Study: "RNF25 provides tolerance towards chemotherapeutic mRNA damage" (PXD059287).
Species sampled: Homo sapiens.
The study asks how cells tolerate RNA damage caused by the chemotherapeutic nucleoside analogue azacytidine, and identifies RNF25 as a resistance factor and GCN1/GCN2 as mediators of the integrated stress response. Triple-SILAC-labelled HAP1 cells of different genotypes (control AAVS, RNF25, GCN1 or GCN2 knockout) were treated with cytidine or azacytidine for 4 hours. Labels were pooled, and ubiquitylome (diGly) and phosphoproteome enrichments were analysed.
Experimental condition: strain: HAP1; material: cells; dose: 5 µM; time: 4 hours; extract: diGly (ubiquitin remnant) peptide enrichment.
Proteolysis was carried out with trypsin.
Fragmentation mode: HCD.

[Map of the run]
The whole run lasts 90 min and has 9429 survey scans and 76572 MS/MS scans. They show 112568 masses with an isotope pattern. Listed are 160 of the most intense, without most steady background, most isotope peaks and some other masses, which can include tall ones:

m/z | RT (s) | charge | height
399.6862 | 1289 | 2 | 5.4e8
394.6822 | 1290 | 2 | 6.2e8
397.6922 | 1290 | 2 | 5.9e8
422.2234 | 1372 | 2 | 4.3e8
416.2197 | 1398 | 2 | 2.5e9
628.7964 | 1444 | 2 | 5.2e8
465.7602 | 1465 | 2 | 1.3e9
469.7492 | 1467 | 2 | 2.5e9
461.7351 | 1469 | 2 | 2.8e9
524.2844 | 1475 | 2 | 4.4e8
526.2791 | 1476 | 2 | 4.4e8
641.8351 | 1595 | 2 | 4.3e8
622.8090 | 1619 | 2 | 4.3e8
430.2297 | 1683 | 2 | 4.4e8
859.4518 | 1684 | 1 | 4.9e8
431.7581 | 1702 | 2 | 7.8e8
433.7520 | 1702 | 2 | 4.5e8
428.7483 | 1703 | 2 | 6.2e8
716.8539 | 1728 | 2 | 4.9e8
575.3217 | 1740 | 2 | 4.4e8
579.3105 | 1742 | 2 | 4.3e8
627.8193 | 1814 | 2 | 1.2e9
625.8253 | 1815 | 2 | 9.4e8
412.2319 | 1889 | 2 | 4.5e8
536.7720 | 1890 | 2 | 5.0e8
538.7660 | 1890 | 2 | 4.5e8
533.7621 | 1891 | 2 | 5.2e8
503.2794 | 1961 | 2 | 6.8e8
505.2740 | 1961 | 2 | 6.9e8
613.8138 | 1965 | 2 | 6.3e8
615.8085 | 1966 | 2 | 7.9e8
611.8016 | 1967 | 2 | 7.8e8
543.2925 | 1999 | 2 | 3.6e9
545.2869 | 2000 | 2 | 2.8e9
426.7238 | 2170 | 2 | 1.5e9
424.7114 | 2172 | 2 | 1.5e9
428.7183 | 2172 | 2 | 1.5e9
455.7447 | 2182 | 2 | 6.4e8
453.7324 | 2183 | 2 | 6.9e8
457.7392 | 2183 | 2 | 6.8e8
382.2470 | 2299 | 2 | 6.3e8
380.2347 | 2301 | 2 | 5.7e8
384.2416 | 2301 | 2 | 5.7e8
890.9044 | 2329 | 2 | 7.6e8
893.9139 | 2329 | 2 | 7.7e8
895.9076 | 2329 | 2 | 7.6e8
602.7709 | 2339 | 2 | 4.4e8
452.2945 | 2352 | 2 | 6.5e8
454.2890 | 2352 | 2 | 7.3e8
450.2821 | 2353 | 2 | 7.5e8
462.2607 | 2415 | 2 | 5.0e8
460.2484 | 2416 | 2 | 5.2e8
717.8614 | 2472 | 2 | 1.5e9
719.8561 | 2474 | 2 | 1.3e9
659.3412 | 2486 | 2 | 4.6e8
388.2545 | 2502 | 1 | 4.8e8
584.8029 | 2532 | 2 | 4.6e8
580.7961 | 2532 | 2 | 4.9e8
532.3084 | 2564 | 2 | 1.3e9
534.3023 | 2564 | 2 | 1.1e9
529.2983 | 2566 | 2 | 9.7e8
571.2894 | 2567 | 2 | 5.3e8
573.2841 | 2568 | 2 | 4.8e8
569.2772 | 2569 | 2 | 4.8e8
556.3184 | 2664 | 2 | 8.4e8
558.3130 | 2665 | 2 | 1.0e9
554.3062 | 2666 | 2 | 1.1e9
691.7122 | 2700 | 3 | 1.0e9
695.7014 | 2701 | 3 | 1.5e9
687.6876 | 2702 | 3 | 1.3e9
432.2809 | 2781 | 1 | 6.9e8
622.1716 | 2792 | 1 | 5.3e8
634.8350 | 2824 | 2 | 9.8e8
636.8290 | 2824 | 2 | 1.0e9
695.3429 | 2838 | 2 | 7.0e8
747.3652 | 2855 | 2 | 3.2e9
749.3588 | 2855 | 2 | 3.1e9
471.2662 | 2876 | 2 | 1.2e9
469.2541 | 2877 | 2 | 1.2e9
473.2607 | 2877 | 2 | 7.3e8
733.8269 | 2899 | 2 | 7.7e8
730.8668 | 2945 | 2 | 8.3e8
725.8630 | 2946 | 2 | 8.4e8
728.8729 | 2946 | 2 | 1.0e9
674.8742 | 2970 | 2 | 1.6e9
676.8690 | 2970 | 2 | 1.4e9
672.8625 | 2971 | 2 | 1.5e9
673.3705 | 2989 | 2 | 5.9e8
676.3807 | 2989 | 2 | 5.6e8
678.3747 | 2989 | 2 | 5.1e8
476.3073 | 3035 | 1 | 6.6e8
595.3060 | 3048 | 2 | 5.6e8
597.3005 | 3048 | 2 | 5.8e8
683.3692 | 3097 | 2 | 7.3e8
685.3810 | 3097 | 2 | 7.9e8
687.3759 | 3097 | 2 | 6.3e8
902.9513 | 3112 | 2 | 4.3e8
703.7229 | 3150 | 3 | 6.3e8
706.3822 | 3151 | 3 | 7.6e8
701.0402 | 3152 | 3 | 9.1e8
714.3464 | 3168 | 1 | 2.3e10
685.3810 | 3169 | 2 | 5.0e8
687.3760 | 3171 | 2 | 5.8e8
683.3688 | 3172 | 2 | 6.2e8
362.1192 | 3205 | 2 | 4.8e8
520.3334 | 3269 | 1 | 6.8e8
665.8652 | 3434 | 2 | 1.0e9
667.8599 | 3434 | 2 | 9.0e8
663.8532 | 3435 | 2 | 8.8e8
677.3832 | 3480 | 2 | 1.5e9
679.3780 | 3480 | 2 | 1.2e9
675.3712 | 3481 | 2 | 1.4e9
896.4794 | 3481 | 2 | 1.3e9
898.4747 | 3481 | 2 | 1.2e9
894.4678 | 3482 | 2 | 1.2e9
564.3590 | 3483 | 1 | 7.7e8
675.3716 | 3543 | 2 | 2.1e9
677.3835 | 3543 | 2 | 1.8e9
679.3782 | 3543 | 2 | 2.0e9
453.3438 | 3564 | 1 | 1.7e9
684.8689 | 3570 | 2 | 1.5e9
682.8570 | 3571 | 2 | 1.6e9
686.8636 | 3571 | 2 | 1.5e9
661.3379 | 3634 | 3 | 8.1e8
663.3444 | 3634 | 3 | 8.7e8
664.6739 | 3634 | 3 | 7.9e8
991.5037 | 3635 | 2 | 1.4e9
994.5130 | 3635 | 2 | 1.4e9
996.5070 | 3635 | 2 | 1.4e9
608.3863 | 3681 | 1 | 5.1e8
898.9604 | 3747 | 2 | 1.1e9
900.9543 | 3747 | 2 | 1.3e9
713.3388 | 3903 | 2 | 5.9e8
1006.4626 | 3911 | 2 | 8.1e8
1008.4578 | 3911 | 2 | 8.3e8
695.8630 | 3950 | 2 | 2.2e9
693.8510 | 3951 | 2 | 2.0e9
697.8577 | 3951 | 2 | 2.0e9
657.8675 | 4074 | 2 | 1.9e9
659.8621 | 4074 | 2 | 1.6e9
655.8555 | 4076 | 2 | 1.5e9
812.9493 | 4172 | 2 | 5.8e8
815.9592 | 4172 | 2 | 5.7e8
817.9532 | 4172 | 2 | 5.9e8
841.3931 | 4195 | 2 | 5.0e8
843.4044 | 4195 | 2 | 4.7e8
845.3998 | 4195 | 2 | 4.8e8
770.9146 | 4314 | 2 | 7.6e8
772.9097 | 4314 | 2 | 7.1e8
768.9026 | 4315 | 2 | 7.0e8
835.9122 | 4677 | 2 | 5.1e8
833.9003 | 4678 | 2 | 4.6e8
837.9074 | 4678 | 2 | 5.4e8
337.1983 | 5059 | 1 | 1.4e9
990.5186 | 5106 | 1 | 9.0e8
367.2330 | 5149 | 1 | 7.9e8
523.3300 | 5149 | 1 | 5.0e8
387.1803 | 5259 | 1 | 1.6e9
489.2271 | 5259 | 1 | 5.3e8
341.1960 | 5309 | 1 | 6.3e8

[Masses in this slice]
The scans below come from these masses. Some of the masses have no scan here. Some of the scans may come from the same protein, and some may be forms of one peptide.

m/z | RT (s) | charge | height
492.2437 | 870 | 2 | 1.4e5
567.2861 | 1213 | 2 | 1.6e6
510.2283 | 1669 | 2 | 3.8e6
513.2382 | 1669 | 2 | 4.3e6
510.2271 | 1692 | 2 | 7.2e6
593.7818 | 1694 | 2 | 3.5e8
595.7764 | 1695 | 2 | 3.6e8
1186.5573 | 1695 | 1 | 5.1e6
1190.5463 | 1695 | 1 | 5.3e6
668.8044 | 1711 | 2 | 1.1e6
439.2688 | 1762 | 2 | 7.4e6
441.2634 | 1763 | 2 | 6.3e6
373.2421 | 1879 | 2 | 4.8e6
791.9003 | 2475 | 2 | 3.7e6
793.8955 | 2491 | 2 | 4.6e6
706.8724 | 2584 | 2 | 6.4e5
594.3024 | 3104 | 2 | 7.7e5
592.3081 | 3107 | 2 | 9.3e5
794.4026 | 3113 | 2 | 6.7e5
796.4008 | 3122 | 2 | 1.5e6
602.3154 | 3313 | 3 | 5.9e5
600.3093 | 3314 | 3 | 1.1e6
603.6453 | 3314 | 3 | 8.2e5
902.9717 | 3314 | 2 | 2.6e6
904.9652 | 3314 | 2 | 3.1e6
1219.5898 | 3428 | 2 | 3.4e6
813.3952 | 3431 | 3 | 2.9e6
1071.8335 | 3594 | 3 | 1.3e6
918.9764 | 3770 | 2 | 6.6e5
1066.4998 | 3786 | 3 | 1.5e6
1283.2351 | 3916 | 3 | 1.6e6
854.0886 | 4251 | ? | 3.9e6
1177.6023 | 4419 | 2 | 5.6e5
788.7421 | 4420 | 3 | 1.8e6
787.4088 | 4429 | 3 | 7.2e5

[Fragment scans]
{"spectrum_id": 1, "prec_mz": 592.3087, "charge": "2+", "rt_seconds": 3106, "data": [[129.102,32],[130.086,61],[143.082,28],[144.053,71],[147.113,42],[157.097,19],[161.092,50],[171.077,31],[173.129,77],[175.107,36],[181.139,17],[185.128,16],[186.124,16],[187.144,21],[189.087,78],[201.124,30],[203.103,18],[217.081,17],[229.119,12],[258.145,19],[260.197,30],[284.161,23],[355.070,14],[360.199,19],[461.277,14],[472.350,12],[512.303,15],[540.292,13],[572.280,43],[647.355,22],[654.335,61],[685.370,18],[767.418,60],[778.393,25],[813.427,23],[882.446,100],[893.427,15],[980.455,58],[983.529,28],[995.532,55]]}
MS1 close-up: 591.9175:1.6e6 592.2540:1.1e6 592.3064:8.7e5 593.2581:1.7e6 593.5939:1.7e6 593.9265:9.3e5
Peak identities: 181.139 [y1 +R(+6.02)], 540.292 [y4 +EMV], 654.335 [y5 +N], 767.418 [y6 +I], 882.446 [y7 +D], 995.532 [y8 +L], 189.087 [b2 +ST], 171.077 [b2-H2O], 284.161 [b3-H2O], 161.092 [a2]
Best match: STLDINEMVR(+6.02) - 99%

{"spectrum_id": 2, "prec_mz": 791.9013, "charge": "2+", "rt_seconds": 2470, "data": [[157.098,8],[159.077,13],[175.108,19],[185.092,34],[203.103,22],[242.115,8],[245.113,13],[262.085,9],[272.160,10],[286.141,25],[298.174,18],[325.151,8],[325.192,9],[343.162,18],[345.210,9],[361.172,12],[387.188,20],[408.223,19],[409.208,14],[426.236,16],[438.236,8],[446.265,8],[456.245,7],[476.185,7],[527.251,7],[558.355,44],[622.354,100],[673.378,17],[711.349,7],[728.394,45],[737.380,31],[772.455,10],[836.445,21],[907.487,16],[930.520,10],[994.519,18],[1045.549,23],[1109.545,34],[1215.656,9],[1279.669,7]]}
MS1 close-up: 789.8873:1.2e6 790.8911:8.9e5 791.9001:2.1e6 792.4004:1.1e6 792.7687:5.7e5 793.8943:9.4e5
Peak identities: 298.174 [y2 +M(+15.99)K(+4.03)], 426.236 [y3 +Q], 622.354 [y5 +PV], 737.380 [y6 +D], 836.445 [y7 +V], 907.487 [y8 +A], 994.519 [y9 +S], 1109.545 [y10 +D], 203.103 [b2 +TT], 361.172 [b4 +TG], 408.223 [y3-H2O], 409.208 [y3-NH3], 558.355 [y5-CH4SO], 673.378 [y6-CH4SO], 772.455 [y7-CH4SO], 930.520 [y9-CH4SO], 1045.549 [y10-CH4SO], 1215.656 [y12-CH4SO], 185.092 [b2-H2O], 286.141 [b3-H2O], 343.162 [b4-H2O], 456.245 [b5-H2O], 175.108 [a2], 159.077 [internal TG], 272.160 [internal TGL], 387.188 [internal TGLD]
Best match: TTTGLDSAVDPVQM(+15.99)K(+4.03) - 99%

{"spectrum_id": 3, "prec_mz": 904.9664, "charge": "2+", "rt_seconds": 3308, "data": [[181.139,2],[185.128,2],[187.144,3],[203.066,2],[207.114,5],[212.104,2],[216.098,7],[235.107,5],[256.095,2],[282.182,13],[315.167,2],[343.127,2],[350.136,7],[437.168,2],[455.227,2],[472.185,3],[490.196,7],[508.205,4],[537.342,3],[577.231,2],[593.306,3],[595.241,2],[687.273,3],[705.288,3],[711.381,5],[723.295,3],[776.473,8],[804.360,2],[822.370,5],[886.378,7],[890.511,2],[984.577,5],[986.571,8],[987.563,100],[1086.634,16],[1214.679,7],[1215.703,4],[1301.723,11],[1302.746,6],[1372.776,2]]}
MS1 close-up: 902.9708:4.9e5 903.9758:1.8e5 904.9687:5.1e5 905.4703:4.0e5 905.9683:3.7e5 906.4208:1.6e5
Peak identities: 185.128 [y1 +R(+10.01)], 282.182 [y2 +P], 537.342 [y5 +AAI], 776.473 [y8 +PAA], 890.511 [y9 +N], 987.563 [y10 +P], 1086.634 [y11 +V], 1214.679 [y12 +Q], 1301.723 [y13 +S], 1372.776 [y14 +A], 235.107 [b2 +SF], 350.136 [b3 +D], 437.168 [b4 +S], 508.205 [b5 +A], 595.241 [b6 +S], 723.295 [b7 +Q], 822.370 [b8 +V], 490.196 [b5-H2O], 577.231 [b6-H2O], 705.288 [b7-H2O], 804.360 [b8-H2O], 207.114 [a2], 203.066 [internal DS], 212.104 [internal PN], 216.098 [internal SQ], 315.167 [internal SQV]
Best match: SFDSASQVPNPAAAAIPR(+10.01) - 99%

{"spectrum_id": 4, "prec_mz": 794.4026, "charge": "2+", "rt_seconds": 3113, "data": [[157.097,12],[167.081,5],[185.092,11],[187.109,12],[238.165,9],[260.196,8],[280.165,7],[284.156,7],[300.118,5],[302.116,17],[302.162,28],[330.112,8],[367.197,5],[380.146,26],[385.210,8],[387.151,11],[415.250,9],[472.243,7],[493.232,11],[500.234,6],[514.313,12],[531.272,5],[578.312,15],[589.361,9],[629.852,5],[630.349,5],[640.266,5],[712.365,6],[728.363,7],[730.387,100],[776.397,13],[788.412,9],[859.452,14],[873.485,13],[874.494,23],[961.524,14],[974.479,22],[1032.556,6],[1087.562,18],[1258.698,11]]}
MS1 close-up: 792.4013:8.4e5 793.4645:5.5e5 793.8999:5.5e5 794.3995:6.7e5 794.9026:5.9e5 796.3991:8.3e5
Peak identities: 589.361 [y5], 874.494 [y8 +PTS], 961.524 [y9 +S], 1258.698 [y12 +PSL], 629.852 [y12++], 330.112 [b2 +TC[+125.0477]], 302.116 [a2], 630.349 [y12++ M+1]
Best match: TC[+125.0477]PSLSPTSPLNNK[+4.0251] - 70%

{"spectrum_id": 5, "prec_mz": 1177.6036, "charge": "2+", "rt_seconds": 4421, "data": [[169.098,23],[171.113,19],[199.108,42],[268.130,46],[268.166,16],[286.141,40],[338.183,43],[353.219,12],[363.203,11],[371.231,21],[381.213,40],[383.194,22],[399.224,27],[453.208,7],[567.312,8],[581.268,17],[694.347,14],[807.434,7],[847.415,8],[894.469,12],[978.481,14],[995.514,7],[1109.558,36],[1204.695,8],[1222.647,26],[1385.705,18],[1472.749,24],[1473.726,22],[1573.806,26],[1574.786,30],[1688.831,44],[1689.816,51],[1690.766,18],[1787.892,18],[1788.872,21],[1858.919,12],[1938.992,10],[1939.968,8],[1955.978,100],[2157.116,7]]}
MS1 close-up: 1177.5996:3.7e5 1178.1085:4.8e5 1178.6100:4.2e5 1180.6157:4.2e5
Peak identities: 338.183 [y2 +YR], 453.208 [y3 +D], 581.268 [y4 +Q], 694.347 [y5 +I], 807.434 [y6 +L], 894.469 [y7 +S], 995.514 [y8 +T], 1109.558 [y9 +N], 1222.647 [y10 +I], 1385.705 [y11 +Y], 1472.749 [y12 +S], 1573.806 [y13 +T], 1688.831 [y14 +D], 1787.892 [y15 +V], 1858.919 [y16 +A], 1955.978 [y17 +P], 978.481 [y17++], 199.108 [b2 +TP], 286.141 [b3 +S], 399.224 [b4 +L], 567.312 [b6 +PA], 268.130 [b3-H2O], 381.213 [b4-H2O], 171.113 [a2], 371.231 [a4], 169.098 [internal PA], 268.166 [internal PAV], 383.194 [internal PAVD]
Best match: TPSLPAVDTSYINTSLIQDYR - 99%

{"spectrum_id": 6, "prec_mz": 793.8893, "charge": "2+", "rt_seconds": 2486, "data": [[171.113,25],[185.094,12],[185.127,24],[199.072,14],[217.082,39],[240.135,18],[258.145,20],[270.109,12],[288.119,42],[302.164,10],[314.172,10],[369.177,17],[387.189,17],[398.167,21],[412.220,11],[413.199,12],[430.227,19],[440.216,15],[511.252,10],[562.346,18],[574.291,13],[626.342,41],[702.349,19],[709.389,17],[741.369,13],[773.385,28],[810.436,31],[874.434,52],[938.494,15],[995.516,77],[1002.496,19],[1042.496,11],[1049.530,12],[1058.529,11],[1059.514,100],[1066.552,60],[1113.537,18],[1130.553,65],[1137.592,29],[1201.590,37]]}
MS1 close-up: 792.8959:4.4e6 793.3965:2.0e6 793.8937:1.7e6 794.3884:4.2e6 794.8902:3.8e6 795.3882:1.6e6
Against scan 2, the neutral mass is about 3.98 Da heavier. Shifted by that mass: that scan's y5 to 626.342, y6 to 741.369, y10 to 1113.537.
Peak identities: 302.164 [y2 +M(+15.99)K(+8.01)], 430.227 [y3 +Q], 626.342 [y5 +PV], 741.369 [y6 +D], 1113.537 [y10], 413.199 [y3-NH3], 562.346 [y5-CH4SO], 185.094 [b2-H2O]
Best match: TTTGLDSAVDPVQM(+15.99)K(+8.01) - 70%

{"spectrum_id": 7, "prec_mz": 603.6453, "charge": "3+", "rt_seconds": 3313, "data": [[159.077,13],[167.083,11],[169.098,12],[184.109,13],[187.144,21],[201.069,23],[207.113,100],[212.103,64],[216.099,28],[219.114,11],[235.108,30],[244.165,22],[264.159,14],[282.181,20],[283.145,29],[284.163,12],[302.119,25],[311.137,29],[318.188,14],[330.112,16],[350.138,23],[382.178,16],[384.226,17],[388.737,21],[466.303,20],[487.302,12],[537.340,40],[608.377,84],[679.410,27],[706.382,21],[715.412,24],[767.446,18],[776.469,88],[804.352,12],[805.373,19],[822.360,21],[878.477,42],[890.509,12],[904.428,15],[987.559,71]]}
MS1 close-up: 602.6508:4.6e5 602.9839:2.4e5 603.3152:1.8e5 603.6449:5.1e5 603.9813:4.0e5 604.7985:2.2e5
Same neutral mass as scan 3, at another charge and at about the same time. Shared peaks include scan 3's b2, b3, b8, y2, y5, y8, y9 and y10.
Peak identities: 282.181 [y2 +PR(+10.01)], 466.303 [y4 +AI], 537.340 [y5 +A], 608.377 [y6 +A], 679.410 [y7 +A], 776.469 [y8 +P], 388.737 [y8++], 890.509 [y9 +N], 987.559 [y10 +P], 235.108 [b2 +SF], 350.138 [b3 +D], 822.360 [b8], 804.352 [b8-H2O], 207.113 [a2], 159.077 [internal SA], 169.098 [internal PA], 184.109 [internal PN-CO], 212.103 [internal PN], 216.099 [internal SQ]
Best match: SFDSASQVPNPAAAAIPR(+10.01) - 99%

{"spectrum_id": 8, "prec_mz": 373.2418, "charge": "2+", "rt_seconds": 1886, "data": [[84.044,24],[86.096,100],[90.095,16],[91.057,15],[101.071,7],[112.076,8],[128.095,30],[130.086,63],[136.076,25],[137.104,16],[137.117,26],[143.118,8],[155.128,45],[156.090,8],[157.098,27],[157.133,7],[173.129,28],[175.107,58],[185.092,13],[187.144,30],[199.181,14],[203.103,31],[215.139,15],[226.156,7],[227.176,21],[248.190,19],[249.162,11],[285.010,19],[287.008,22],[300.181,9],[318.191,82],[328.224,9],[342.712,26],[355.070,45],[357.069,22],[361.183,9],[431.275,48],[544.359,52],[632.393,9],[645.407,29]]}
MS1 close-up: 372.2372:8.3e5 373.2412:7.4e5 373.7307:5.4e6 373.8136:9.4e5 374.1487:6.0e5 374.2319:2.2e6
Peak identities: 431.275 [y4], 544.359 [y5 +I], 173.129 [a2], 86.096 [immonium L/I]
Best match: TVIGKAR via the M+1 peak - 15% / LAEALPK(+4.03) - 15%

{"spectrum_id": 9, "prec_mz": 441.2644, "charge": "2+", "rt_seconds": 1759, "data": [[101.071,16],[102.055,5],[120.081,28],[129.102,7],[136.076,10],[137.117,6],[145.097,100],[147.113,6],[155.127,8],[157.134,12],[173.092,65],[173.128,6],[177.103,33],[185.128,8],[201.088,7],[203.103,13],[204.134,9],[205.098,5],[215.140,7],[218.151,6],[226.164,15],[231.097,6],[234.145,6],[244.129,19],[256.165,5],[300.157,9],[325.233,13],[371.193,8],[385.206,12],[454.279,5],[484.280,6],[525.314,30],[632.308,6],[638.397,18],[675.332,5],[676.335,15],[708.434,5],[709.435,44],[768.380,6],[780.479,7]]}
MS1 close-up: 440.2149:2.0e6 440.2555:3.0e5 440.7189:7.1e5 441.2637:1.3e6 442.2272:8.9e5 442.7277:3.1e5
Peak identities: 155.127 [y1 +K(+8.01)], 226.164 [y2 +A], 325.233 [y3 +V], 454.279 [y4 +E], 525.314 [y5 +A], 638.397 [y6 +I], 709.435 [y7 +A], 780.479 [y8 +A], 173.092 [b2 +TA], 244.129 [b3 +A], 137.117 [y1-H2O], 145.097 [a2], 157.134 [internal AI-CO], 185.128 [internal AI], 201.088 [internal AE], 256.165 [internal AAI], 300.157 [internal AEV], 371.193 [internal AEVA], 385.206 [internal AIAE], 102.055 [immonium E]
Best match: TAAIAEVAK(+8.01) - 99%

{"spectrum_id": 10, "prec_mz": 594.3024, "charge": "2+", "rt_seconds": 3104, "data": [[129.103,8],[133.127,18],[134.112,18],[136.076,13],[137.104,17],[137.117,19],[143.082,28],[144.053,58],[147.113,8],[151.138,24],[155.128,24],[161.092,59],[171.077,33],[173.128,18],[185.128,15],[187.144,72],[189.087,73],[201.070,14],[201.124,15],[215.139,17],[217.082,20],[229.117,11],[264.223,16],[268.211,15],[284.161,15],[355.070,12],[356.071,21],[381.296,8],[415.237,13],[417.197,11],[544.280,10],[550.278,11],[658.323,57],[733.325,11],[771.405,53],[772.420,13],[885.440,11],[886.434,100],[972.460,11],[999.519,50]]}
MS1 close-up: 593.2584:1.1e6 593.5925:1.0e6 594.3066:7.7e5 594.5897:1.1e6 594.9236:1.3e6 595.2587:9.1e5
Compared with scan 1, the neutral mass is about 3.99 Da heavier. Shared peaks include scan 1's b2. Shifted by that mass: that scan's y1 to 185.128, y4 to 544.280, y5 to 658.323, y6 to 771.405, y7 to 886.434.
Peak identities: 185.128 [y1 +R(+10.01)], 415.237 [y3 +MV], 544.280 [y4 +E], 658.323 [y5 +N], 771.405 [y6 +I], 886.434 [y7 +D], 999.519 [y8 +L], 189.087 [b2 +ST], 417.197 [b4 +LD], 171.077 [b2-H2O], 284.161 [b3-H2O], 161.092 [a2], 187.144 [internal TL-CO], 201.124 [internal LD-CO], 215.139 [internal TL], 229.117 [internal LD]
Best match: STLDINEMVR(+10.01) - 99%

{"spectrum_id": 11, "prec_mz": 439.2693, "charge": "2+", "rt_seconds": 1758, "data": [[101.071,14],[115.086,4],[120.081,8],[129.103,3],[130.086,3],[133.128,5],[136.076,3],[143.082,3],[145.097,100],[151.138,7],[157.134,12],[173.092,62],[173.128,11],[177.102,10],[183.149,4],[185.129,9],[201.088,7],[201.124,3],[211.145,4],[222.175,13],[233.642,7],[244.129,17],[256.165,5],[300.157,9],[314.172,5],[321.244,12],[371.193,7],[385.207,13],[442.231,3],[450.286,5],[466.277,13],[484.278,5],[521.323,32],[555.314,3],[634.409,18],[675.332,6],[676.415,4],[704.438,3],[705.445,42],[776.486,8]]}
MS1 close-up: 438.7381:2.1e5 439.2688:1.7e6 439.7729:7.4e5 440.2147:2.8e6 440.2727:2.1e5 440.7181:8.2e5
Relative to scan 9, the neutral mass is about 3.99 Da lighter. Recurring here: that scan's b2 and b3. Moved by the same mass: that scan's y1 to 151.138, y2 to 222.175, y3 to 321.244, y4 to 450.286, y5 to 521.323.
Peak identities: 151.138 [y1 +K(+4.03)], 222.175 [y2 +A], 321.244 [y3 +V], 450.286 [y4 +E], 521.323 [y5 +A], 634.409 [y6 +I], 705.445 [y7 +A], 776.486 [y8 +A], 173.092 [b2 +TA], 244.129 [b3 +A], 133.128 [y1-H2O], 145.097 [a2], 115.086 [internal AA-CO], 143.082 [internal AA], 157.134 [internal AI-CO], 185.129 [internal AI], 201.088 [internal AE], 256.165 [internal AAI], 300.157 [internal AEV], 314.172 [internal IAE], 371.193 [internal AEVA], 385.207 [internal AIAE]
Best match: TAAIAEVAK(+4.03) - 99%

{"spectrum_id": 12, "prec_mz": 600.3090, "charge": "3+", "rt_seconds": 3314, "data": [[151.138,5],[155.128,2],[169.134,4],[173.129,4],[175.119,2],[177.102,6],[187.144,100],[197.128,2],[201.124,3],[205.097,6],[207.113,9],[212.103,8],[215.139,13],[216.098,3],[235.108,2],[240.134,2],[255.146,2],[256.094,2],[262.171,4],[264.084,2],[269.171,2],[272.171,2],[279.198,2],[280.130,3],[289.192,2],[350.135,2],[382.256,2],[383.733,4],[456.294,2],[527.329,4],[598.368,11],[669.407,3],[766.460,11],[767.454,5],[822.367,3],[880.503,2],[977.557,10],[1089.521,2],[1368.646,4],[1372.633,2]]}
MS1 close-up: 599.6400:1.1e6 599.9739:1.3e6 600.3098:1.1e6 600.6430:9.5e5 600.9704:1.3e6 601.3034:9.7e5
Compared with scan 7, the neutral mass is about 10.01 Da lighter. The peaks in common include scan 7's b2, b3 and b8. Moved by the same mass: that scan's y2 to 272.171, y4 to 456.294, y5 to 527.329, y6 to 598.368, y7 to 669.407.
Peak identities: 175.119 [y1 +R], 272.171 [y2 +P], 456.294 [y4 +AI], 527.329 [y5 +A], 598.368 [y6 +A], 669.407 [y7 +A], 766.460 [y8 +P], 383.733 [y8++], 880.503 [y9 +N], 977.557 [y10 +P], 235.108 [b2 +SF], 350.135 [b3 +D], 822.367 [b8], 255.146 [y2-NH3], 207.113 [a2], 240.134 [internal PAA]
Best match: SFDSASQVPNPAAAAIPR - 99%

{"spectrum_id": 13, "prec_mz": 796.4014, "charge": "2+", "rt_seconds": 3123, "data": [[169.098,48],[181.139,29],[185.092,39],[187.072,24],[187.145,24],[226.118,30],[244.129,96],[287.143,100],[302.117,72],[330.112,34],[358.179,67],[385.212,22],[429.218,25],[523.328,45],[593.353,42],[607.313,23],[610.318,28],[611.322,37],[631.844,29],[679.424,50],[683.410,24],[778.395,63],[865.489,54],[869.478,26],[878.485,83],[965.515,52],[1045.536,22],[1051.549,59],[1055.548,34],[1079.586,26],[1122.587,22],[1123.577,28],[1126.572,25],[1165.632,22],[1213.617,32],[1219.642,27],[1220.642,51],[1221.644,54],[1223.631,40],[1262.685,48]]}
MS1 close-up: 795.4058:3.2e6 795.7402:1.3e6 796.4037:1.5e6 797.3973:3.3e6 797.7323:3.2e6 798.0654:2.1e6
Peak identities: 593.353 [y5], 878.485 [y8 +PTS], 965.515 [y9 +S], 1165.632 [y11 +SL], 1262.685 [y12 +P], 631.844 [y12++], 330.112 [b2 +TC[+125.0477]], 302.117 [a2], 385.212 [internal PSLS], 610.318 [internal PTSPLN]
Best match: TC[+125.0477]PSLSPTSPLNNK[+8.0142] - 80%

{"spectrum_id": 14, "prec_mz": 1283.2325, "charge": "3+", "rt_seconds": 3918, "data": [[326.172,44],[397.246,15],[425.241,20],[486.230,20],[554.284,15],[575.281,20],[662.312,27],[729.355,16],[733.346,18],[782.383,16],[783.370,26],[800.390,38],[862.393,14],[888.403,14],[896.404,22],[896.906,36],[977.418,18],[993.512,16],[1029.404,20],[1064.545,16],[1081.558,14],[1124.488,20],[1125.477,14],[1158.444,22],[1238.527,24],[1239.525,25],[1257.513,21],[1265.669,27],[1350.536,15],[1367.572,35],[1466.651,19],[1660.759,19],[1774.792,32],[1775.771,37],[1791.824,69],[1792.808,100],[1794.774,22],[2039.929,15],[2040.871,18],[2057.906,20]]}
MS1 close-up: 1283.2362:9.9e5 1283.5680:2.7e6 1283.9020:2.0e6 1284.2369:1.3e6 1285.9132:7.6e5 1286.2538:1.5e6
Peak identities: 575.281 [y5], 662.312 [y6 +S], 733.346 [y7 +A], 862.393 [y8 +E], 977.418 [y9 +D], 1124.488 [y10 +F], 1238.527 [y11 +N], 1367.572 [y12 +E], 1466.651 [y13 +V], 1791.824 [y16 +PDL], 896.404 [y16++], 1125.477 [y20++], 729.355 [b6], 800.390 [b7 +A], 1081.558 [b10 +PLA], 1350.536 [y12-NH3], 1774.792 [y16-NH3], 782.383 [b7-H2O], 783.370 [b7-NH3], 993.512 [b9-NH3], 1064.545 [b10-NH3], 326.172 [internal EVP], 425.241 [internal VPDL], 486.230 [internal DGK(+114.04)A], 554.284 [internal PDLVE], 896.906 [y16++ M+1], 1239.525 [y11 M+1]
Best match: QSVDGK(+114.04)APLATGEDDDDEVPDLVENFDEASKNEAN - 90%

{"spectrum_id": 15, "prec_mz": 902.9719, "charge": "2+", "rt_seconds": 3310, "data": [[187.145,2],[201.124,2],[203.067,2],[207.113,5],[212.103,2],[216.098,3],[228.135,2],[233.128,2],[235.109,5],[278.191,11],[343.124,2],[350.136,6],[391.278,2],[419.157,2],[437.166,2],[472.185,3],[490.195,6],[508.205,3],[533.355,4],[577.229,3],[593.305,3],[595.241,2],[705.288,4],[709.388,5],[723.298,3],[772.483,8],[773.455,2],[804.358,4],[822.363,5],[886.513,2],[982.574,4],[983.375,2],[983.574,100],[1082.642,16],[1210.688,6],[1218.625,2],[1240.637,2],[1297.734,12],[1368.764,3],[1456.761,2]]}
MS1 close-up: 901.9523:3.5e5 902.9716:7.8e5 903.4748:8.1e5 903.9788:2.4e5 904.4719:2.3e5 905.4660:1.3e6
Relative to scan 12, the neutral mass is about 6.02 Da heavier. Recurring here: scan 12's b2, b3 and b8. Shifted by that mass: scan 12's y2 to 278.191, y5 to 533.355, y8 to 772.483, y9 to 886.513, y10 to 983.574.
Peak identities: 278.191 [y2 +PR(+6.02)], 391.278 [y3 +I], 533.355 [y5 +AA], 772.483 [y8 +PAA], 886.513 [y9 +N], 983.574 [y10 +P], 1082.642 [y11 +V], 1210.688 [y12 +Q], 1297.734 [y13 +S], 1368.764 [y14 +A], 235.109 [b2 +SF], 350.136 [b3 +D], 437.166 [b4 +S], 508.205 [b5 +A], 595.241 [b6 +S], 723.298 [b7 +Q], 822.363 [b8 +V], 419.157 [b4-H2O], 490.195 [b5-H2O], 577.229 [b6-H2O], 705.288 [b7-H2O], 804.358 [b8-H2O], 207.113 [a2], 203.067 [internal DS], 212.103 [internal PN], 216.098 [internal SQ], 228.135 [internal QV]
Best match: SFDSASQVPNPAAAAIPR(+6.02) - 99%

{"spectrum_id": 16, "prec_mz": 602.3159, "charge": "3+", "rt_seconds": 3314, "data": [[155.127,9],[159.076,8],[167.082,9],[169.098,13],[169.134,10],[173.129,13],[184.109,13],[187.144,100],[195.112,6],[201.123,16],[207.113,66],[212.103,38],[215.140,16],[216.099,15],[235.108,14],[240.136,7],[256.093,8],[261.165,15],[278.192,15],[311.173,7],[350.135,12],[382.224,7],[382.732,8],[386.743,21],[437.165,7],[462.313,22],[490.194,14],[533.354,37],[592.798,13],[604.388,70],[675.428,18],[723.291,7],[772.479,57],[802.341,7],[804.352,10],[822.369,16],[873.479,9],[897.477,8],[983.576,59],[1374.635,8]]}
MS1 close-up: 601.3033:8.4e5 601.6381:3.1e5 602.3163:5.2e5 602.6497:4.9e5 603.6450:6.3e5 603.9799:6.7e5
The same neutral mass as scan 15, at another charge and at about the same time. Shared peaks include that scan's b3, b4, b7, b8, y2, y5, y8 and y10.
Peak identities: 278.192 [y2 +PR(+6.02)], 462.313 [y4 +AI], 533.354 [y5 +A], 604.388 [y6 +A], 675.428 [y7 +A], 772.479 [y8 +P], 386.743 [y8++], 983.576 [y10 +PN], 235.108 [b2 +SF], 350.135 [b3 +D], 437.165 [b4 +S], 723.291 [b7 +ASQ], 822.369 [b8 +V], 261.165 [y2-NH3], 490.194 [b5-H2O], 804.352 [b8-H2O], 207.113 [a2], 159.076 [internal SA], 169.098 [internal PA], 184.109 [internal PN-CO], 212.103 [internal PN], 216.099 [internal SQ], 240.136 [internal PAA], 311.173 [internal VPN]
Best match: SFDSASQVPNPAAAAIPR(+6.02) - 99%

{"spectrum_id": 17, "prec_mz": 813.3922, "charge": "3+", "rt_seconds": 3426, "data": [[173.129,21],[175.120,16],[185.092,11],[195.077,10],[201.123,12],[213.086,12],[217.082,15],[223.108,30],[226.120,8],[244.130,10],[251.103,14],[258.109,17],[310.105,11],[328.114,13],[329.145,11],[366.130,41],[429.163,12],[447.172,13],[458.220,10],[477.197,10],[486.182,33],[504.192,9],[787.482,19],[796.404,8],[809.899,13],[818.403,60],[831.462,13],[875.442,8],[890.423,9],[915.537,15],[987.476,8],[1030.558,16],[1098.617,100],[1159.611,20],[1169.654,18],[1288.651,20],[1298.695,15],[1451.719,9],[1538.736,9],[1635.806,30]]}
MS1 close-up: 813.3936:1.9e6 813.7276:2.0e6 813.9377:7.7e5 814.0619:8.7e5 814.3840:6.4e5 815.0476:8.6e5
Peak identities: 175.120 [y1 +R], 787.482 [y6], 915.537 [y7 +Q], 1030.558 [y8 +D], 1159.611 [y9 +E], 1288.651 [y10 +E], 1451.719 [y11 +Y], 1538.736 [y12 +S], 1635.806 [y13 +P], 818.403 [y13++], 447.172 [b4], 504.192 [b5 +G], 987.476 [b10], 809.899 [y13-NH3++], 213.086 [b2-H2O], 328.114 [b3-H2O], 429.163 [b4-H2O], 486.182 [b5-H2O], 173.129 [internal SL-CO], 185.092 [internal PS], 201.123 [internal SL], 217.082 [internal TD], 223.108 [internal SY-CO], 226.120 [internal GVS-H2O], 244.130 [internal GVS], 251.103 [internal SY], 477.197 [internal PSYE]
Best match: (+42.01)-STDTGVSLPSYEEDQGSK(+114.04)LIR - 99%

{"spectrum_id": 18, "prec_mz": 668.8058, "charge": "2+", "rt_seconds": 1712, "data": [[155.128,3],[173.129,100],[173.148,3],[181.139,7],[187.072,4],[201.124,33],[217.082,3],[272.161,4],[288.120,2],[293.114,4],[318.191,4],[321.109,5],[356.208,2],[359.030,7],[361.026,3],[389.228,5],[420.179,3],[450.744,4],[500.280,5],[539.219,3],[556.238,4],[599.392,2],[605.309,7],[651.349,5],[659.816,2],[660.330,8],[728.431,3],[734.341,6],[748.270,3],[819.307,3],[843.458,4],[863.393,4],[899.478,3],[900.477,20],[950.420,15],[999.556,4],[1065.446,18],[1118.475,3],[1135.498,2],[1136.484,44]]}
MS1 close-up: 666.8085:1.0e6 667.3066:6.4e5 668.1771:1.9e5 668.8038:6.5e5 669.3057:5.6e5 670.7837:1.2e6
Peak identities: 155.128 [y1 +K(+8.01)], 318.191 [y2 +Y], 389.228 [y3 +A], 605.309 [y5 +SE], 734.341 [y6 +E], 863.393 [y7 +E], 950.420 [y8 +S], 1065.446 [y9 +D], 1136.484 [y10 +A], 201.124 [b2 +SI], 272.161 [b3 +A], 1118.475 [y10-H2O], 173.129 [a2], 187.072 [internal AD], 217.082 [internal SE], 288.120 [internal SEA]
Best match: SIADSEESEAYK(+8.01) - 99%

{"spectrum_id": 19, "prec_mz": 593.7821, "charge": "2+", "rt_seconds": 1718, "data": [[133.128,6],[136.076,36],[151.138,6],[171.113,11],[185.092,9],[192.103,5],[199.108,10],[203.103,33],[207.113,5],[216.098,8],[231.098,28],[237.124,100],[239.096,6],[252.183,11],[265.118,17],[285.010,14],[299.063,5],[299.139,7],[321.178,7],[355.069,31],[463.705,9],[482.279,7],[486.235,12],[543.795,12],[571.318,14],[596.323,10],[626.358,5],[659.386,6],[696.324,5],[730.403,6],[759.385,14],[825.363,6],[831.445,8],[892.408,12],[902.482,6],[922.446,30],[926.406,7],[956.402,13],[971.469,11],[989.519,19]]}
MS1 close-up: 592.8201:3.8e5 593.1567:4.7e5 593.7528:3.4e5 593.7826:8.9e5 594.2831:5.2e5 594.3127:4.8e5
Peak identities: 151.138 [y1 +K(+4.03)], 252.183 [y2 +T], 482.279 [y4 +TE], 596.323 [y5 +N], 759.385 [y6 +Y], 922.446 [y7 +Y], 265.118 [b2 +TY], 133.128 [y1-H2O], 237.124 [a2], 203.103 [internal TE-CO], 216.098 [internal NT], 231.098 [internal TE], 136.076 [immonium Y]
Best match: TYYYNTETK(+4.03) - 99%

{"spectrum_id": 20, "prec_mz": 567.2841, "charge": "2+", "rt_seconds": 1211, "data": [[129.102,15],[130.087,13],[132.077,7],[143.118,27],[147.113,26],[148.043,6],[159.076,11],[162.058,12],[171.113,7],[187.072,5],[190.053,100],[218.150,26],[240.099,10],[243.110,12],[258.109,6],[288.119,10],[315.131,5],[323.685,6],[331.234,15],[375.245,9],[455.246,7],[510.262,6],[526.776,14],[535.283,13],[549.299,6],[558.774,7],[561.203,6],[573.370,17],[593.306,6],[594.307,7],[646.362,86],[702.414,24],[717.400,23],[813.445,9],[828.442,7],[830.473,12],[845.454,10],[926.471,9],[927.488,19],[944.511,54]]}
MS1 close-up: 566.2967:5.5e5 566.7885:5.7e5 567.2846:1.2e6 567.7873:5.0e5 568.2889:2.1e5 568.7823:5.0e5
Peak identities: 147.113 [y1 +K], 218.150 [y2 +A], 331.234 [y3 +L], 573.370 [y4 +K(+114.04)], 702.414 [y5 +E], 830.473 [y6 +Q], 944.511 [y7 +N], 190.053 [b1 +(+42.01)-M(+15.99)], 561.203 [b4 +NQE], 129.102 [y1-H2O], 130.087 [y1-NH3], 813.445 [y6-NH3], 927.488 [y7-NH3], 240.099 [b2-CH4SO], 162.058 [a1], 535.283 [precursor-CH4SO++], 558.774 [precursor-NH3++], 243.110 [internal NQ], 258.109 [internal QE]
Best match: (+42.01)-M(+15.99)NQEK(+114.04)LAK - 99%

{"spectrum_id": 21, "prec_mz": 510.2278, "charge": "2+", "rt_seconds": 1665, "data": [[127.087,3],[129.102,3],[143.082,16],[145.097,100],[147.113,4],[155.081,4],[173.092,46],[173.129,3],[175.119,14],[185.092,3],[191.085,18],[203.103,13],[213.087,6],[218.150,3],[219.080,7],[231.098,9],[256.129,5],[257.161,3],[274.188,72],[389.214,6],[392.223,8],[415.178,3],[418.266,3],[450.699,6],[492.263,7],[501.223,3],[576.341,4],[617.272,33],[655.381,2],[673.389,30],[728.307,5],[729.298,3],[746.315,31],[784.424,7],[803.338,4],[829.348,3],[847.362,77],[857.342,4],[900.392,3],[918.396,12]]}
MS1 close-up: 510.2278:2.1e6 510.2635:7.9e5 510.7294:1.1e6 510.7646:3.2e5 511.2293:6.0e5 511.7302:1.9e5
Peak identities: 175.119 [y1 +R], 274.188 [y2 +V], 389.214 [y3 +D], 617.272 [y4 +C[+125.0477]], 746.315 [y5 +E], 847.362 [y6 +T], 918.396 [y7 +A], 173.092 [b2 +TA], 257.161 [y2-NH3], 728.307 [y5-H2O], 829.348 [y6-H2O], 415.178 [y6-H2O++], 900.392 [y7-H2O], 450.699 [y7-H2O++], 155.081 [b2-H2O], 256.129 [b3-H2O], 145.097 [a2], 501.223 [precursor-H2O++], 203.103 [internal TE-CO], 213.087 [internal TE-H2O], 231.098 [internal TE]
Best match: TATEC[+125.0477]DVR - 90%

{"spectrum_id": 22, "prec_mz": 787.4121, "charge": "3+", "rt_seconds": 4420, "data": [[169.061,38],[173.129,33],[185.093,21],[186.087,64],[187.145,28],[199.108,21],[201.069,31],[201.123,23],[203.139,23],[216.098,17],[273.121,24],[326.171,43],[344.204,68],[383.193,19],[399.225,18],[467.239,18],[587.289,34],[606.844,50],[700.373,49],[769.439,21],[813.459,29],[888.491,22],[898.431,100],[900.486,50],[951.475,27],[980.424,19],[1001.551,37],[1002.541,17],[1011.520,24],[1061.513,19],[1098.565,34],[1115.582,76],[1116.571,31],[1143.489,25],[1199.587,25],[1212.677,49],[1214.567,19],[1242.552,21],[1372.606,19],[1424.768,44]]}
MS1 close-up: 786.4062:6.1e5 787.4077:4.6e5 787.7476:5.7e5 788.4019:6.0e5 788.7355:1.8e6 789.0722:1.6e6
Against scan 5, this peptide measures about 6.02 Da heavier. Shared peaks include scan 5's b2 and b4. Shifted by that mass: scan 5's y2 to 344.204, y4 to 587.289, y5 to 700.373, y6 to 813.459, y7 to 900.486.
Peak identities: 344.204 [y2 +YR(+6.02)], 587.289 [y4 +QD], 700.373 [y5 +I], 813.459 [y6 +L], 900.486 [y7 +S], 1115.582 [y9 +NT], 199.108 [b2 +TP], 399.225 [b4 +SL], 1098.565 [y9-NH3], 951.475 [b10-H2O], 383.193 [internal PAVD]
Best match: TPSLPAVDTSYINTSLIQDYR(+6.02) - 90%

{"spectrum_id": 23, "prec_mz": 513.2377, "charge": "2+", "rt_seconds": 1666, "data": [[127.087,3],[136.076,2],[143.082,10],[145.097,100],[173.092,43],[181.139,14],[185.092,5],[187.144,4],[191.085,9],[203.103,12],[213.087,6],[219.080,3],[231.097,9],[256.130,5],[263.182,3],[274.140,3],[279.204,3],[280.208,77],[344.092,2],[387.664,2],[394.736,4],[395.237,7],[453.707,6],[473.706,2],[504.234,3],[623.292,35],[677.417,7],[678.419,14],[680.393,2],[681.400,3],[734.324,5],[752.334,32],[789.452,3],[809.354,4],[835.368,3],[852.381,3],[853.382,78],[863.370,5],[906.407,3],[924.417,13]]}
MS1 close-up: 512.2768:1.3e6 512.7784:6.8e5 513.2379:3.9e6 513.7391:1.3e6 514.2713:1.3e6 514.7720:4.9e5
Compared with scan 21, this peptide measures about 6.02 Da heavier. Recurring here: that scan's b2. Moved by the same mass: that scan's y1 to 181.139, y2 to 280.208, y3 to 395.237, y4 to 623.292, y5 to 752.334.
Peak identities: 181.139 [y1 +R[+6.0201]], 280.208 [y2 +V], 395.237 [y3 +D], 623.292 [y4 +C[+125.0477]], 752.334 [y5 +E], 853.382 [y6 +T], 924.417 [y7 +A], 173.092 [b2 +TA], 274.140 [b3 +T], 263.182 [y2-NH3], 734.324 [y5-H2O], 835.368 [y6-H2O], 906.407 [y7-H2O], 453.707 [y7-H2O++], 256.130 [b3-H2O], 145.097 [a2], 504.234 [precursor-H2O++], 203.103 [internal TE-CO], 213.087 [internal TE-H2O], 231.097 [internal TE], 344.092 [internal C[+125.0477]D]
Best match: TATEC[+125.0477]DVR[+6.0201] - 90%

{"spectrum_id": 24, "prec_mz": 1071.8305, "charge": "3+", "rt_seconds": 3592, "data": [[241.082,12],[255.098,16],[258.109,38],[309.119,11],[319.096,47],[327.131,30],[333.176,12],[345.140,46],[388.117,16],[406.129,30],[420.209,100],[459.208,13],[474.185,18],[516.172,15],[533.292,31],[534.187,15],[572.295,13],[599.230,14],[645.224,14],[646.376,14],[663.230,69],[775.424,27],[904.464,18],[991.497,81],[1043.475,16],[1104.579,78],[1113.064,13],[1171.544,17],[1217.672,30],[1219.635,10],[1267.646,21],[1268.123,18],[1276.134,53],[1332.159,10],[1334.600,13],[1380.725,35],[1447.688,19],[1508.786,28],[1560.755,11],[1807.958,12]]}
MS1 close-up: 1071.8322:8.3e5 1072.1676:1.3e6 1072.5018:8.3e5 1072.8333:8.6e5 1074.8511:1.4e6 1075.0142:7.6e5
Peak identities: 333.176 [y3 +EGK], 420.209 [y4 +S], 533.292 [y5 +I], 646.376 [y6 +L], 775.424 [y7 +E], 904.464 [y8 +E], 991.497 [y9 +S], 1104.579 [y10 +I], 1217.672 [y11 +I], 1380.725 [y12 +Y], 1508.786 [y13 +Q], 1807.958 [y15 +GK(+114.04)], 1276.134 [y22++], 319.096 [b2 +(+42.01)-M(+15.99)E], 406.129 [b3 +S], 534.187 [b4 +Q], 663.230 [b5 +E], 255.098 [b2-CH4SO], 388.117 [b3-H2O], 516.172 [b4-H2O], 599.230 [b5-CH4SO], 645.224 [b5-H2O], 258.109 [internal QE], 327.131 [internal ESQ-H2O], 345.140 [internal ESQ], 459.208 [internal ISEE], 474.185 [internal ESQE]
Best match: (+42.01)-M(+15.99)ESQEPTESSQNGK(+114.04)QYIISEELISEGK - 99%

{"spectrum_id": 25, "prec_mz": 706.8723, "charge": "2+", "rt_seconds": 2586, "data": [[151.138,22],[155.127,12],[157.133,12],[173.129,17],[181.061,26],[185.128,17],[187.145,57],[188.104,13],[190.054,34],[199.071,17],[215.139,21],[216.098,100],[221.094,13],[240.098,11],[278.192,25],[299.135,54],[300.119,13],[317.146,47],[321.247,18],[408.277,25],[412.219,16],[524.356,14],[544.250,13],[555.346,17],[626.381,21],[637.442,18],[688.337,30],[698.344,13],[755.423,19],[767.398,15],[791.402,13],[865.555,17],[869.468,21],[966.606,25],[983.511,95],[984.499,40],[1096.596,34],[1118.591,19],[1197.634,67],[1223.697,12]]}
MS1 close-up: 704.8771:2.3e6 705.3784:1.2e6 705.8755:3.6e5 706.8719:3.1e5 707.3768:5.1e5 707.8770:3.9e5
Peak identities: 151.138 [y1 +K(+4.03)], 321.247 [y3 +GI], 408.277 [y4 +S], 555.346 [y5 +F], 626.381 [y6 +A], 755.423 [y7 +E], 869.468 [y8 +N], 983.511 [y9 +N], 1096.596 [y10 +I], 1197.634 [y11 +T], 216.098 [b2 +SQ], 317.146 [b3 +T], 199.071 [b2-NH3], 299.135 [b3-H2O], 300.119 [b3-NH3], 412.219 [b4-H2O], 188.104 [a2], 187.145 [internal TI-CO], 215.139 [internal TI]
Best match: SQTINNEAFSGIK(+4.03) - 99%

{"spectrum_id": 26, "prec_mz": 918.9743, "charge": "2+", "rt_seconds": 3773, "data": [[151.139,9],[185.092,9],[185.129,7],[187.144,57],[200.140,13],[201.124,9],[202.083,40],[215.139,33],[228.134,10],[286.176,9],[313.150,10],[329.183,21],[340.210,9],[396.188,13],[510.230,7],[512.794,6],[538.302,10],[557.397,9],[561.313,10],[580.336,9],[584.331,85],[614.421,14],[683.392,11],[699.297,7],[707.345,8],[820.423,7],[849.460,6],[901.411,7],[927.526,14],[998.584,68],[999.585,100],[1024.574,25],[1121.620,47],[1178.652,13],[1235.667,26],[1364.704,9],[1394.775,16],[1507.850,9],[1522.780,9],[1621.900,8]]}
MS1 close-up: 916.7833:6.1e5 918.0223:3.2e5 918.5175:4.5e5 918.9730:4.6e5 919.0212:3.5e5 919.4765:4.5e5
Peak identities: 340.210 [y3 +GQK(+8.01)], 584.331 [y5 +PF], 683.392 [y6 +V], 927.526 [y8 +PF], 1024.574 [y9 +P], 512.794 [y9++], 1121.620 [y10 +P], 561.313 [y10++], 1178.652 [y11 +G], 1235.667 [y12 +G], 1364.704 [y13 +E], 1522.780 [y15 +GT], 202.083 [b2 +SN], 699.297 [b8-NH3], 538.302 [internal PPPFV]
Best match: SNIGTEGGPPPFVPFGQK(+8.01) - 99%

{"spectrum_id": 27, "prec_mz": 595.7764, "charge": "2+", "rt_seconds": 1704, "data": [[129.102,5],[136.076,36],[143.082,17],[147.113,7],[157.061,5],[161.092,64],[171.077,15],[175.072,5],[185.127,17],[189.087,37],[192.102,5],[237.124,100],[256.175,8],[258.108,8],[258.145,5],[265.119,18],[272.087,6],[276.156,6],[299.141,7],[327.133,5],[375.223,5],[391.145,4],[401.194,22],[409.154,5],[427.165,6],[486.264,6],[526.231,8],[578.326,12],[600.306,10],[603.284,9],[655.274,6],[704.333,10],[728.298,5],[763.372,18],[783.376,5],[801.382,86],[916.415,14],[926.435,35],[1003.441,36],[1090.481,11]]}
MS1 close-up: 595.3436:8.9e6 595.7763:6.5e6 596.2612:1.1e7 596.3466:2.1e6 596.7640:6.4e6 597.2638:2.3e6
Against scan 19, this peptide measures about 3.99 Da heavier. Recurring here: that scan's b2. Moved by the same mass: that scan's y2 to 256.175, y4 to 486.264, y5 to 600.306, y6 to 763.372, y7 to 926.435.
Peak identities: 256.175 [y2 +TK(+8.01)], 486.264 [y4 +TE], 600.306 [y5 +N], 763.372 [y6 +Y], 926.435 [y7 +Y], 265.119 [b2 +TY], 237.124 [a2], 136.076 [immonium Y]
Best match: TYYYNTETK(+8.01) - 99%

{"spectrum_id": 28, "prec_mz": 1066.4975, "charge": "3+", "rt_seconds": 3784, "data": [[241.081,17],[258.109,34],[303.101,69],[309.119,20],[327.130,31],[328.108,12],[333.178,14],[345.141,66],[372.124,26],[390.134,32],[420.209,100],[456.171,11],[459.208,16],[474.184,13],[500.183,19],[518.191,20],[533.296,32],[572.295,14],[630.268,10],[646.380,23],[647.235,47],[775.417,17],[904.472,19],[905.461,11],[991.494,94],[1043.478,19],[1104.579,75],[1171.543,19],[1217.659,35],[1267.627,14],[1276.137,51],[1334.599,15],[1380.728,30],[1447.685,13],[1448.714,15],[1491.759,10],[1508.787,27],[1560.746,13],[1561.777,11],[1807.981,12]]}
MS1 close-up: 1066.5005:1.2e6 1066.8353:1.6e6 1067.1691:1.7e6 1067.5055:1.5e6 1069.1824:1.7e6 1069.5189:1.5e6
Against scan 24, this peptide measures about 16.00 Da lighter. Shared peaks include that scan's y7, y8, y9, y10, y11, y12, y13 and y22++. Shifted by that mass: that scan's b2 to 303.101, b3 to 390.134, b4 to 518.191, b5 to 647.235.
Peak identities: 333.178 [y3 +EGK], 420.209 [y4 +S], 533.296 [y5 +I], 646.380 [y6 +L], 775.417 [y7 +E], 904.472 [y8 +E], 991.494 [y9 +S], 1104.579 [y10 +I], 1217.659 [y11 +I], 1380.728 [y12 +Y], 1508.787 [y13 +Q], 1276.137 [y22++], 303.101 [b2 +(+42.01)-ME], 390.134 [b3 +S], 518.191 [b4 +Q], 647.235 [b5 +E], 1491.759 [y13-NH3], 1267.627 [y22-NH3++], 372.124 [b3-H2O], 500.183 [b4-H2O], 258.109 [internal QE], 327.130 [internal ESQ-H2O], 345.141 [internal ESQ], 459.208 [internal ISEE], 474.184 [internal ESQE]
Best match: (+42.01)-MESQEPTESSQNGK(+114.04)QYIISEELISEGK - 99%

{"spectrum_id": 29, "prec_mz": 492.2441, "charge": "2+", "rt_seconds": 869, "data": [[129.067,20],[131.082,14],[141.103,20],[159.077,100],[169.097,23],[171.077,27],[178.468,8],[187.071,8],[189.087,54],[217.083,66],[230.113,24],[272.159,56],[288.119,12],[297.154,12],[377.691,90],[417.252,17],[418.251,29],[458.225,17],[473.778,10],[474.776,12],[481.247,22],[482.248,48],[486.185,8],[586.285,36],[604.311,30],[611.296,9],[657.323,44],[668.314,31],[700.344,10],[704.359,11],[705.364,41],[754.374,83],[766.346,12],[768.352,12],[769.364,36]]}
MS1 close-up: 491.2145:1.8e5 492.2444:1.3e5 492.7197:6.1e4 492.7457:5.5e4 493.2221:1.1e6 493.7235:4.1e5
Peak identities: 272.159 [y2 +SR(+10.01)], 458.225 [y4 +AD], 586.285 [y5 +Q], 657.323 [y6 +A], 754.374 [y7 +P], 377.691 [y7++], 159.077 [b2 +TG], 230.113 [b3 +A], 131.082 [a2], 129.067 [internal GA], 141.103 [internal AP-CO], 169.097 [internal AP], 187.071 [internal AD], 297.154 [internal PAQ]
Best match: TGAPAQADSR(+10.01) - 99%

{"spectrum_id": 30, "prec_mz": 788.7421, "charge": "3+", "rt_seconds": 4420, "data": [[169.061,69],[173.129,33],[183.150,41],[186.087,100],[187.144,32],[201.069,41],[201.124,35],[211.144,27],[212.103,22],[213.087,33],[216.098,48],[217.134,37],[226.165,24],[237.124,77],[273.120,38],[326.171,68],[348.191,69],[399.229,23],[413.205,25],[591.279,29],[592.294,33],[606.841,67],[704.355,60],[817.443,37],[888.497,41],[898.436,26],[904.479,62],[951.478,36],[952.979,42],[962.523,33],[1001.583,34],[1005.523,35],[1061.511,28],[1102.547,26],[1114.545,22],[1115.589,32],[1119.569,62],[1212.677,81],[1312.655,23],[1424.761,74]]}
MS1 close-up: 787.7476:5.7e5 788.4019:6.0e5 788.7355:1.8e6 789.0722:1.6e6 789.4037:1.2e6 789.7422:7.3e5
Against scan 5, this peptide measures about 10.01 Da heavier. Shared peaks include that scan's b4. Moved by the same mass: that scan's y2 to 348.191, y4 to 591.279, y5 to 704.355, y6 to 817.443, y7 to 904.479.
Peak identities: 348.191 [y2 +YR(+10.01)], 591.279 [y4 +QD], 704.355 [y5 +I], 817.443 [y6 +L], 904.479 [y7 +S], 1005.523 [y8 +T], 1119.569 [y9 +N], 399.229 [b4], 1102.547 [y9-NH3], 951.478 [b10-H2O], 1114.545 [b11-H2O]
Best match: TPSLPAVDTSYINTSLIQDYR(+10.01) - 90%

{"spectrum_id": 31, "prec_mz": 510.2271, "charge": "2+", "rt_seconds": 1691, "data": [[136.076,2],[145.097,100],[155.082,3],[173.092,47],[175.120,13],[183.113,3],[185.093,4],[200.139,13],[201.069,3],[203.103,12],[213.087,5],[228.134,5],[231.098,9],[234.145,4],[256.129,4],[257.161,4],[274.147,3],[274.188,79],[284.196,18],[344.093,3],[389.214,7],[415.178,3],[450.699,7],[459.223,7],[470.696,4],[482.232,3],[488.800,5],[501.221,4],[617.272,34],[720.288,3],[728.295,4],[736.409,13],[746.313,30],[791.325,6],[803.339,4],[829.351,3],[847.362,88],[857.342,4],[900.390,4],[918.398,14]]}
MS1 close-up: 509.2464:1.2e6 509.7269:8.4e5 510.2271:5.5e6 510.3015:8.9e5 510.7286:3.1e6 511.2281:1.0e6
Same precursor as scan 21 and at about the same time. The peaks in common include scan 21's b2, y1, y2, y3, y4, y5, y6 and y7.
Peak identities: 175.120 [y1 +R], 274.188 [y2 +V], 389.214 [y3 +D], 617.272 [y4 +C[+125.0477]], 746.313 [y5 +E], 847.362 [y6 +T], 918.398 [y7 +A], 173.092 [b2 +TA], 257.161 [y2-NH3], 829.351 [y6-H2O], 415.178 [y6-H2O++], 900.390 [y7-H2O], 450.699 [y7-H2O++], 155.082 [b2-H2O], 256.129 [b3-H2O], 145.097 [a2], 501.221 [precursor-H2O++], 203.103 [internal TE-CO], 213.087 [internal TE-H2O], 231.098 [internal TE], 344.093 [internal C[+125.0477]D]
Best match: TATEC[+125.0477]DVR - 90%

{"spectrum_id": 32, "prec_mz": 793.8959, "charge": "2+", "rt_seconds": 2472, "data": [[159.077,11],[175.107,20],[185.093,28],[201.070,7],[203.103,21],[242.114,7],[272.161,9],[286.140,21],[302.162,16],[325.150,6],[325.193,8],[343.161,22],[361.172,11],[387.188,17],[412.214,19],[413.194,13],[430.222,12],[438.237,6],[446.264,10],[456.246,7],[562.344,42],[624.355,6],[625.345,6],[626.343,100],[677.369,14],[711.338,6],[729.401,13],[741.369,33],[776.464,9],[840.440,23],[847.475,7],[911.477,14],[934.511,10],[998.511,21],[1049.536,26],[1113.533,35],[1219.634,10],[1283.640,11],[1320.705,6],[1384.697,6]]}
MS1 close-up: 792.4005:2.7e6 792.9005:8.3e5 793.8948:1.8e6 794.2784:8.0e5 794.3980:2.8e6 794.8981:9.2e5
Compared with scan 2, the neutral mass is about 3.99 Da heavier. Recurring here: scan 2's b2 and b4. Shifted by that mass: scan 2's y2 to 302.162, y3 to 430.222, y5 to 626.343, y6 to 741.369, y7 to 840.440.
Peak identities: 302.162 [y2 +M(+15.99)K(+8.01)], 430.222 [y3 +Q], 626.343 [y5 +PV], 741.369 [y6 +D], 840.440 [y7 +V], 911.477 [y8 +A], 456.246 [y8++], 998.511 [y9 +S], 1113.533 [y10 +D], 1283.640 [y12 +GL], 1384.697 [y13 +T], 203.103 [b2 +TT], 361.172 [b4 +TG], 413.194 [y3-NH3], 562.344 [y5-CH4SO], 677.369 [y6-CH4SO], 412.214 [y7-NH3++], 847.475 [y8-CH4SO], 934.511 [y9-CH4SO], 1049.536 [y10-CH4SO], 185.093 [b2-H2O], 286.140 [b3-H2O], 343.161 [b4-H2O], 175.107 [a2], 159.077 [internal TG], 272.161 [internal TGL], 387.188 [internal TGLD]
Best match: TTTGLDSAVDPVQM(+15.99)K(+8.01) - 99%

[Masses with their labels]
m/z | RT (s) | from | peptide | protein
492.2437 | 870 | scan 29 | TGAPAQADSR(+10.01) | BTF3
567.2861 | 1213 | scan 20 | (+42.01)-M(+15.99)NQEK(+114.04)LAK | BTF3 (or a close relative)
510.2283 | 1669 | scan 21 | TATEC[+125.0477]DVR | SPECC1L
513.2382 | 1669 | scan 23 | TATEC[+125.0477]DVR[+6.0201] | SPECC1L
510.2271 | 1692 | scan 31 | TATEC[+125.0477]DVR | SPECC1L
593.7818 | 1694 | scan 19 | TYYYNTETK(+4.03) | PRPF40A
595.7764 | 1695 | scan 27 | TYYYNTETK(+8.01) | PRPF40A
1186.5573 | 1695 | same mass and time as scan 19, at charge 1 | TYYYNTETK(+4.03) | PRPF40A
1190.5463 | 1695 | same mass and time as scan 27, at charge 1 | TYYYNTETK(+8.01) | PRPF40A
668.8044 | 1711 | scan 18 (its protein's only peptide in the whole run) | SIADSEESEAYK(+8.01) | RTF2 (rests on one peptide)
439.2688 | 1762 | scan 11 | TAAIAEVAK(+4.03) | TDRD3
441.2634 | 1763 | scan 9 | TAAIAEVAK(+8.01) | TDRD3
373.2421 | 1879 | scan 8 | TVIGKAR via the M+1 peak (only a guess) | -
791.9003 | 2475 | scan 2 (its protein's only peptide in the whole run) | TTTGLDSAVDPVQM(+15.99)K(+4.03) | YME1L1 (rests on one peptide)
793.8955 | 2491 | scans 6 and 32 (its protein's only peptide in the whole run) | TTTGLDSAVDPVQM(+15.99)K(+8.01) | YME1L1 (rests on one peptide)
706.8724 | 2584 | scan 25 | SQTINNEAFSGIK(+4.03) | TDRD3
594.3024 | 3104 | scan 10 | STLDINEMVR(+10.01) | SPECC1L
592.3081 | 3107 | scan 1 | STLDINEMVR(+6.02) | SPECC1L
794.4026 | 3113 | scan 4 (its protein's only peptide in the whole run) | TC[+125.0477]PSLSPTSPLNNK[+4.0251] (uncertain) | PIAS1, if the peptide is right (rests on one peptide)
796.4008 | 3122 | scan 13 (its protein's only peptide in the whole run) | TC[+125.0477]PSLSPTSPLNNK[+8.0142] (uncertain) | PIAS1, if the peptide is right (rests on one peptide)
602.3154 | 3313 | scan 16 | SFDSASQVPNPAAAAIPR(+6.02) | SPECC1L
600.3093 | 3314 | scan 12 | SFDSASQVPNPAAAAIPR | SPECC1L
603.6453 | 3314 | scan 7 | SFDSASQVPNPAAAAIPR(+10.01) | SPECC1L
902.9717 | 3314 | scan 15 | SFDSASQVPNPAAAAIPR(+6.02) | SPECC1L
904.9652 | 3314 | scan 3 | SFDSASQVPNPAAAAIPR(+10.01) | SPECC1L
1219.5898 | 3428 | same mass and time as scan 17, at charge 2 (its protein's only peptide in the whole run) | (+42.01)-STDTGVSLPSYEEDQGSK(+114.04)LIR | HIGD1A (rests on one peptide)
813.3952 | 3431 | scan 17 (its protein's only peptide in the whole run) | (+42.01)-STDTGVSLPSYEEDQGSK(+114.04)LIR | HIGD1A (rests on one peptide)
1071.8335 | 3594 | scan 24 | (+42.01)-M(+15.99)ESQEPTESSQNGK(+114.04)QYIISEELISEGK | NUDT5
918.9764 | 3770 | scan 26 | SNIGTEGGPPPFVPFGQK(+8.01) | TDRD3
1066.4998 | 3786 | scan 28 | (+42.01)-MESQEPTESSQNGK(+114.04)QYIISEELISEGK | NUDT5
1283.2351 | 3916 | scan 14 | QSVDGK(+114.04)APLATGEDDDDEVPDLVENFDEASKNEAN | BTF3
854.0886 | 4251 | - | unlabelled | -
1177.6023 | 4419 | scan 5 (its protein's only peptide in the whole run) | TPSLPAVDTSYINTSLIQDYR | PIAS1 (rests on one peptide)
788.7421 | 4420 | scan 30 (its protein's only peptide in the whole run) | TPSLPAVDTSYINTSLIQDYR(+10.01) | PIAS1 (rests on one peptide)
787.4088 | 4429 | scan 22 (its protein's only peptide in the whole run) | TPSLPAVDTSYINTSLIQDYR(+6.02) | PIAS1 (rests on one peptide)

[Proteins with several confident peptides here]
- Scans 1, 3, 7, 10, 12, 15, 16, 21, 23 and 31: 3 peptides of Cytospin-A (SPECC1L, Q69YQ0). These scans cover residues 158-165, 847-864 and 1086-1095 of its 1117 residues.
- Scans 9, 11, 25 and 26: 3 peptides of Tudor domain-containing protein 3 (TDRD3, Q9H7E2). These scans cover residues 80-97, 135-143 and 458-470 of its 651 residues.
- Scans 14, 20 and 29: 3 peptides of Transcription factor BTF3 (BTF3, P20290). These scans cover residues 4-13, 50-57 and 172-206 of its 206 residues. 1 of the peptides could also come from a close relative.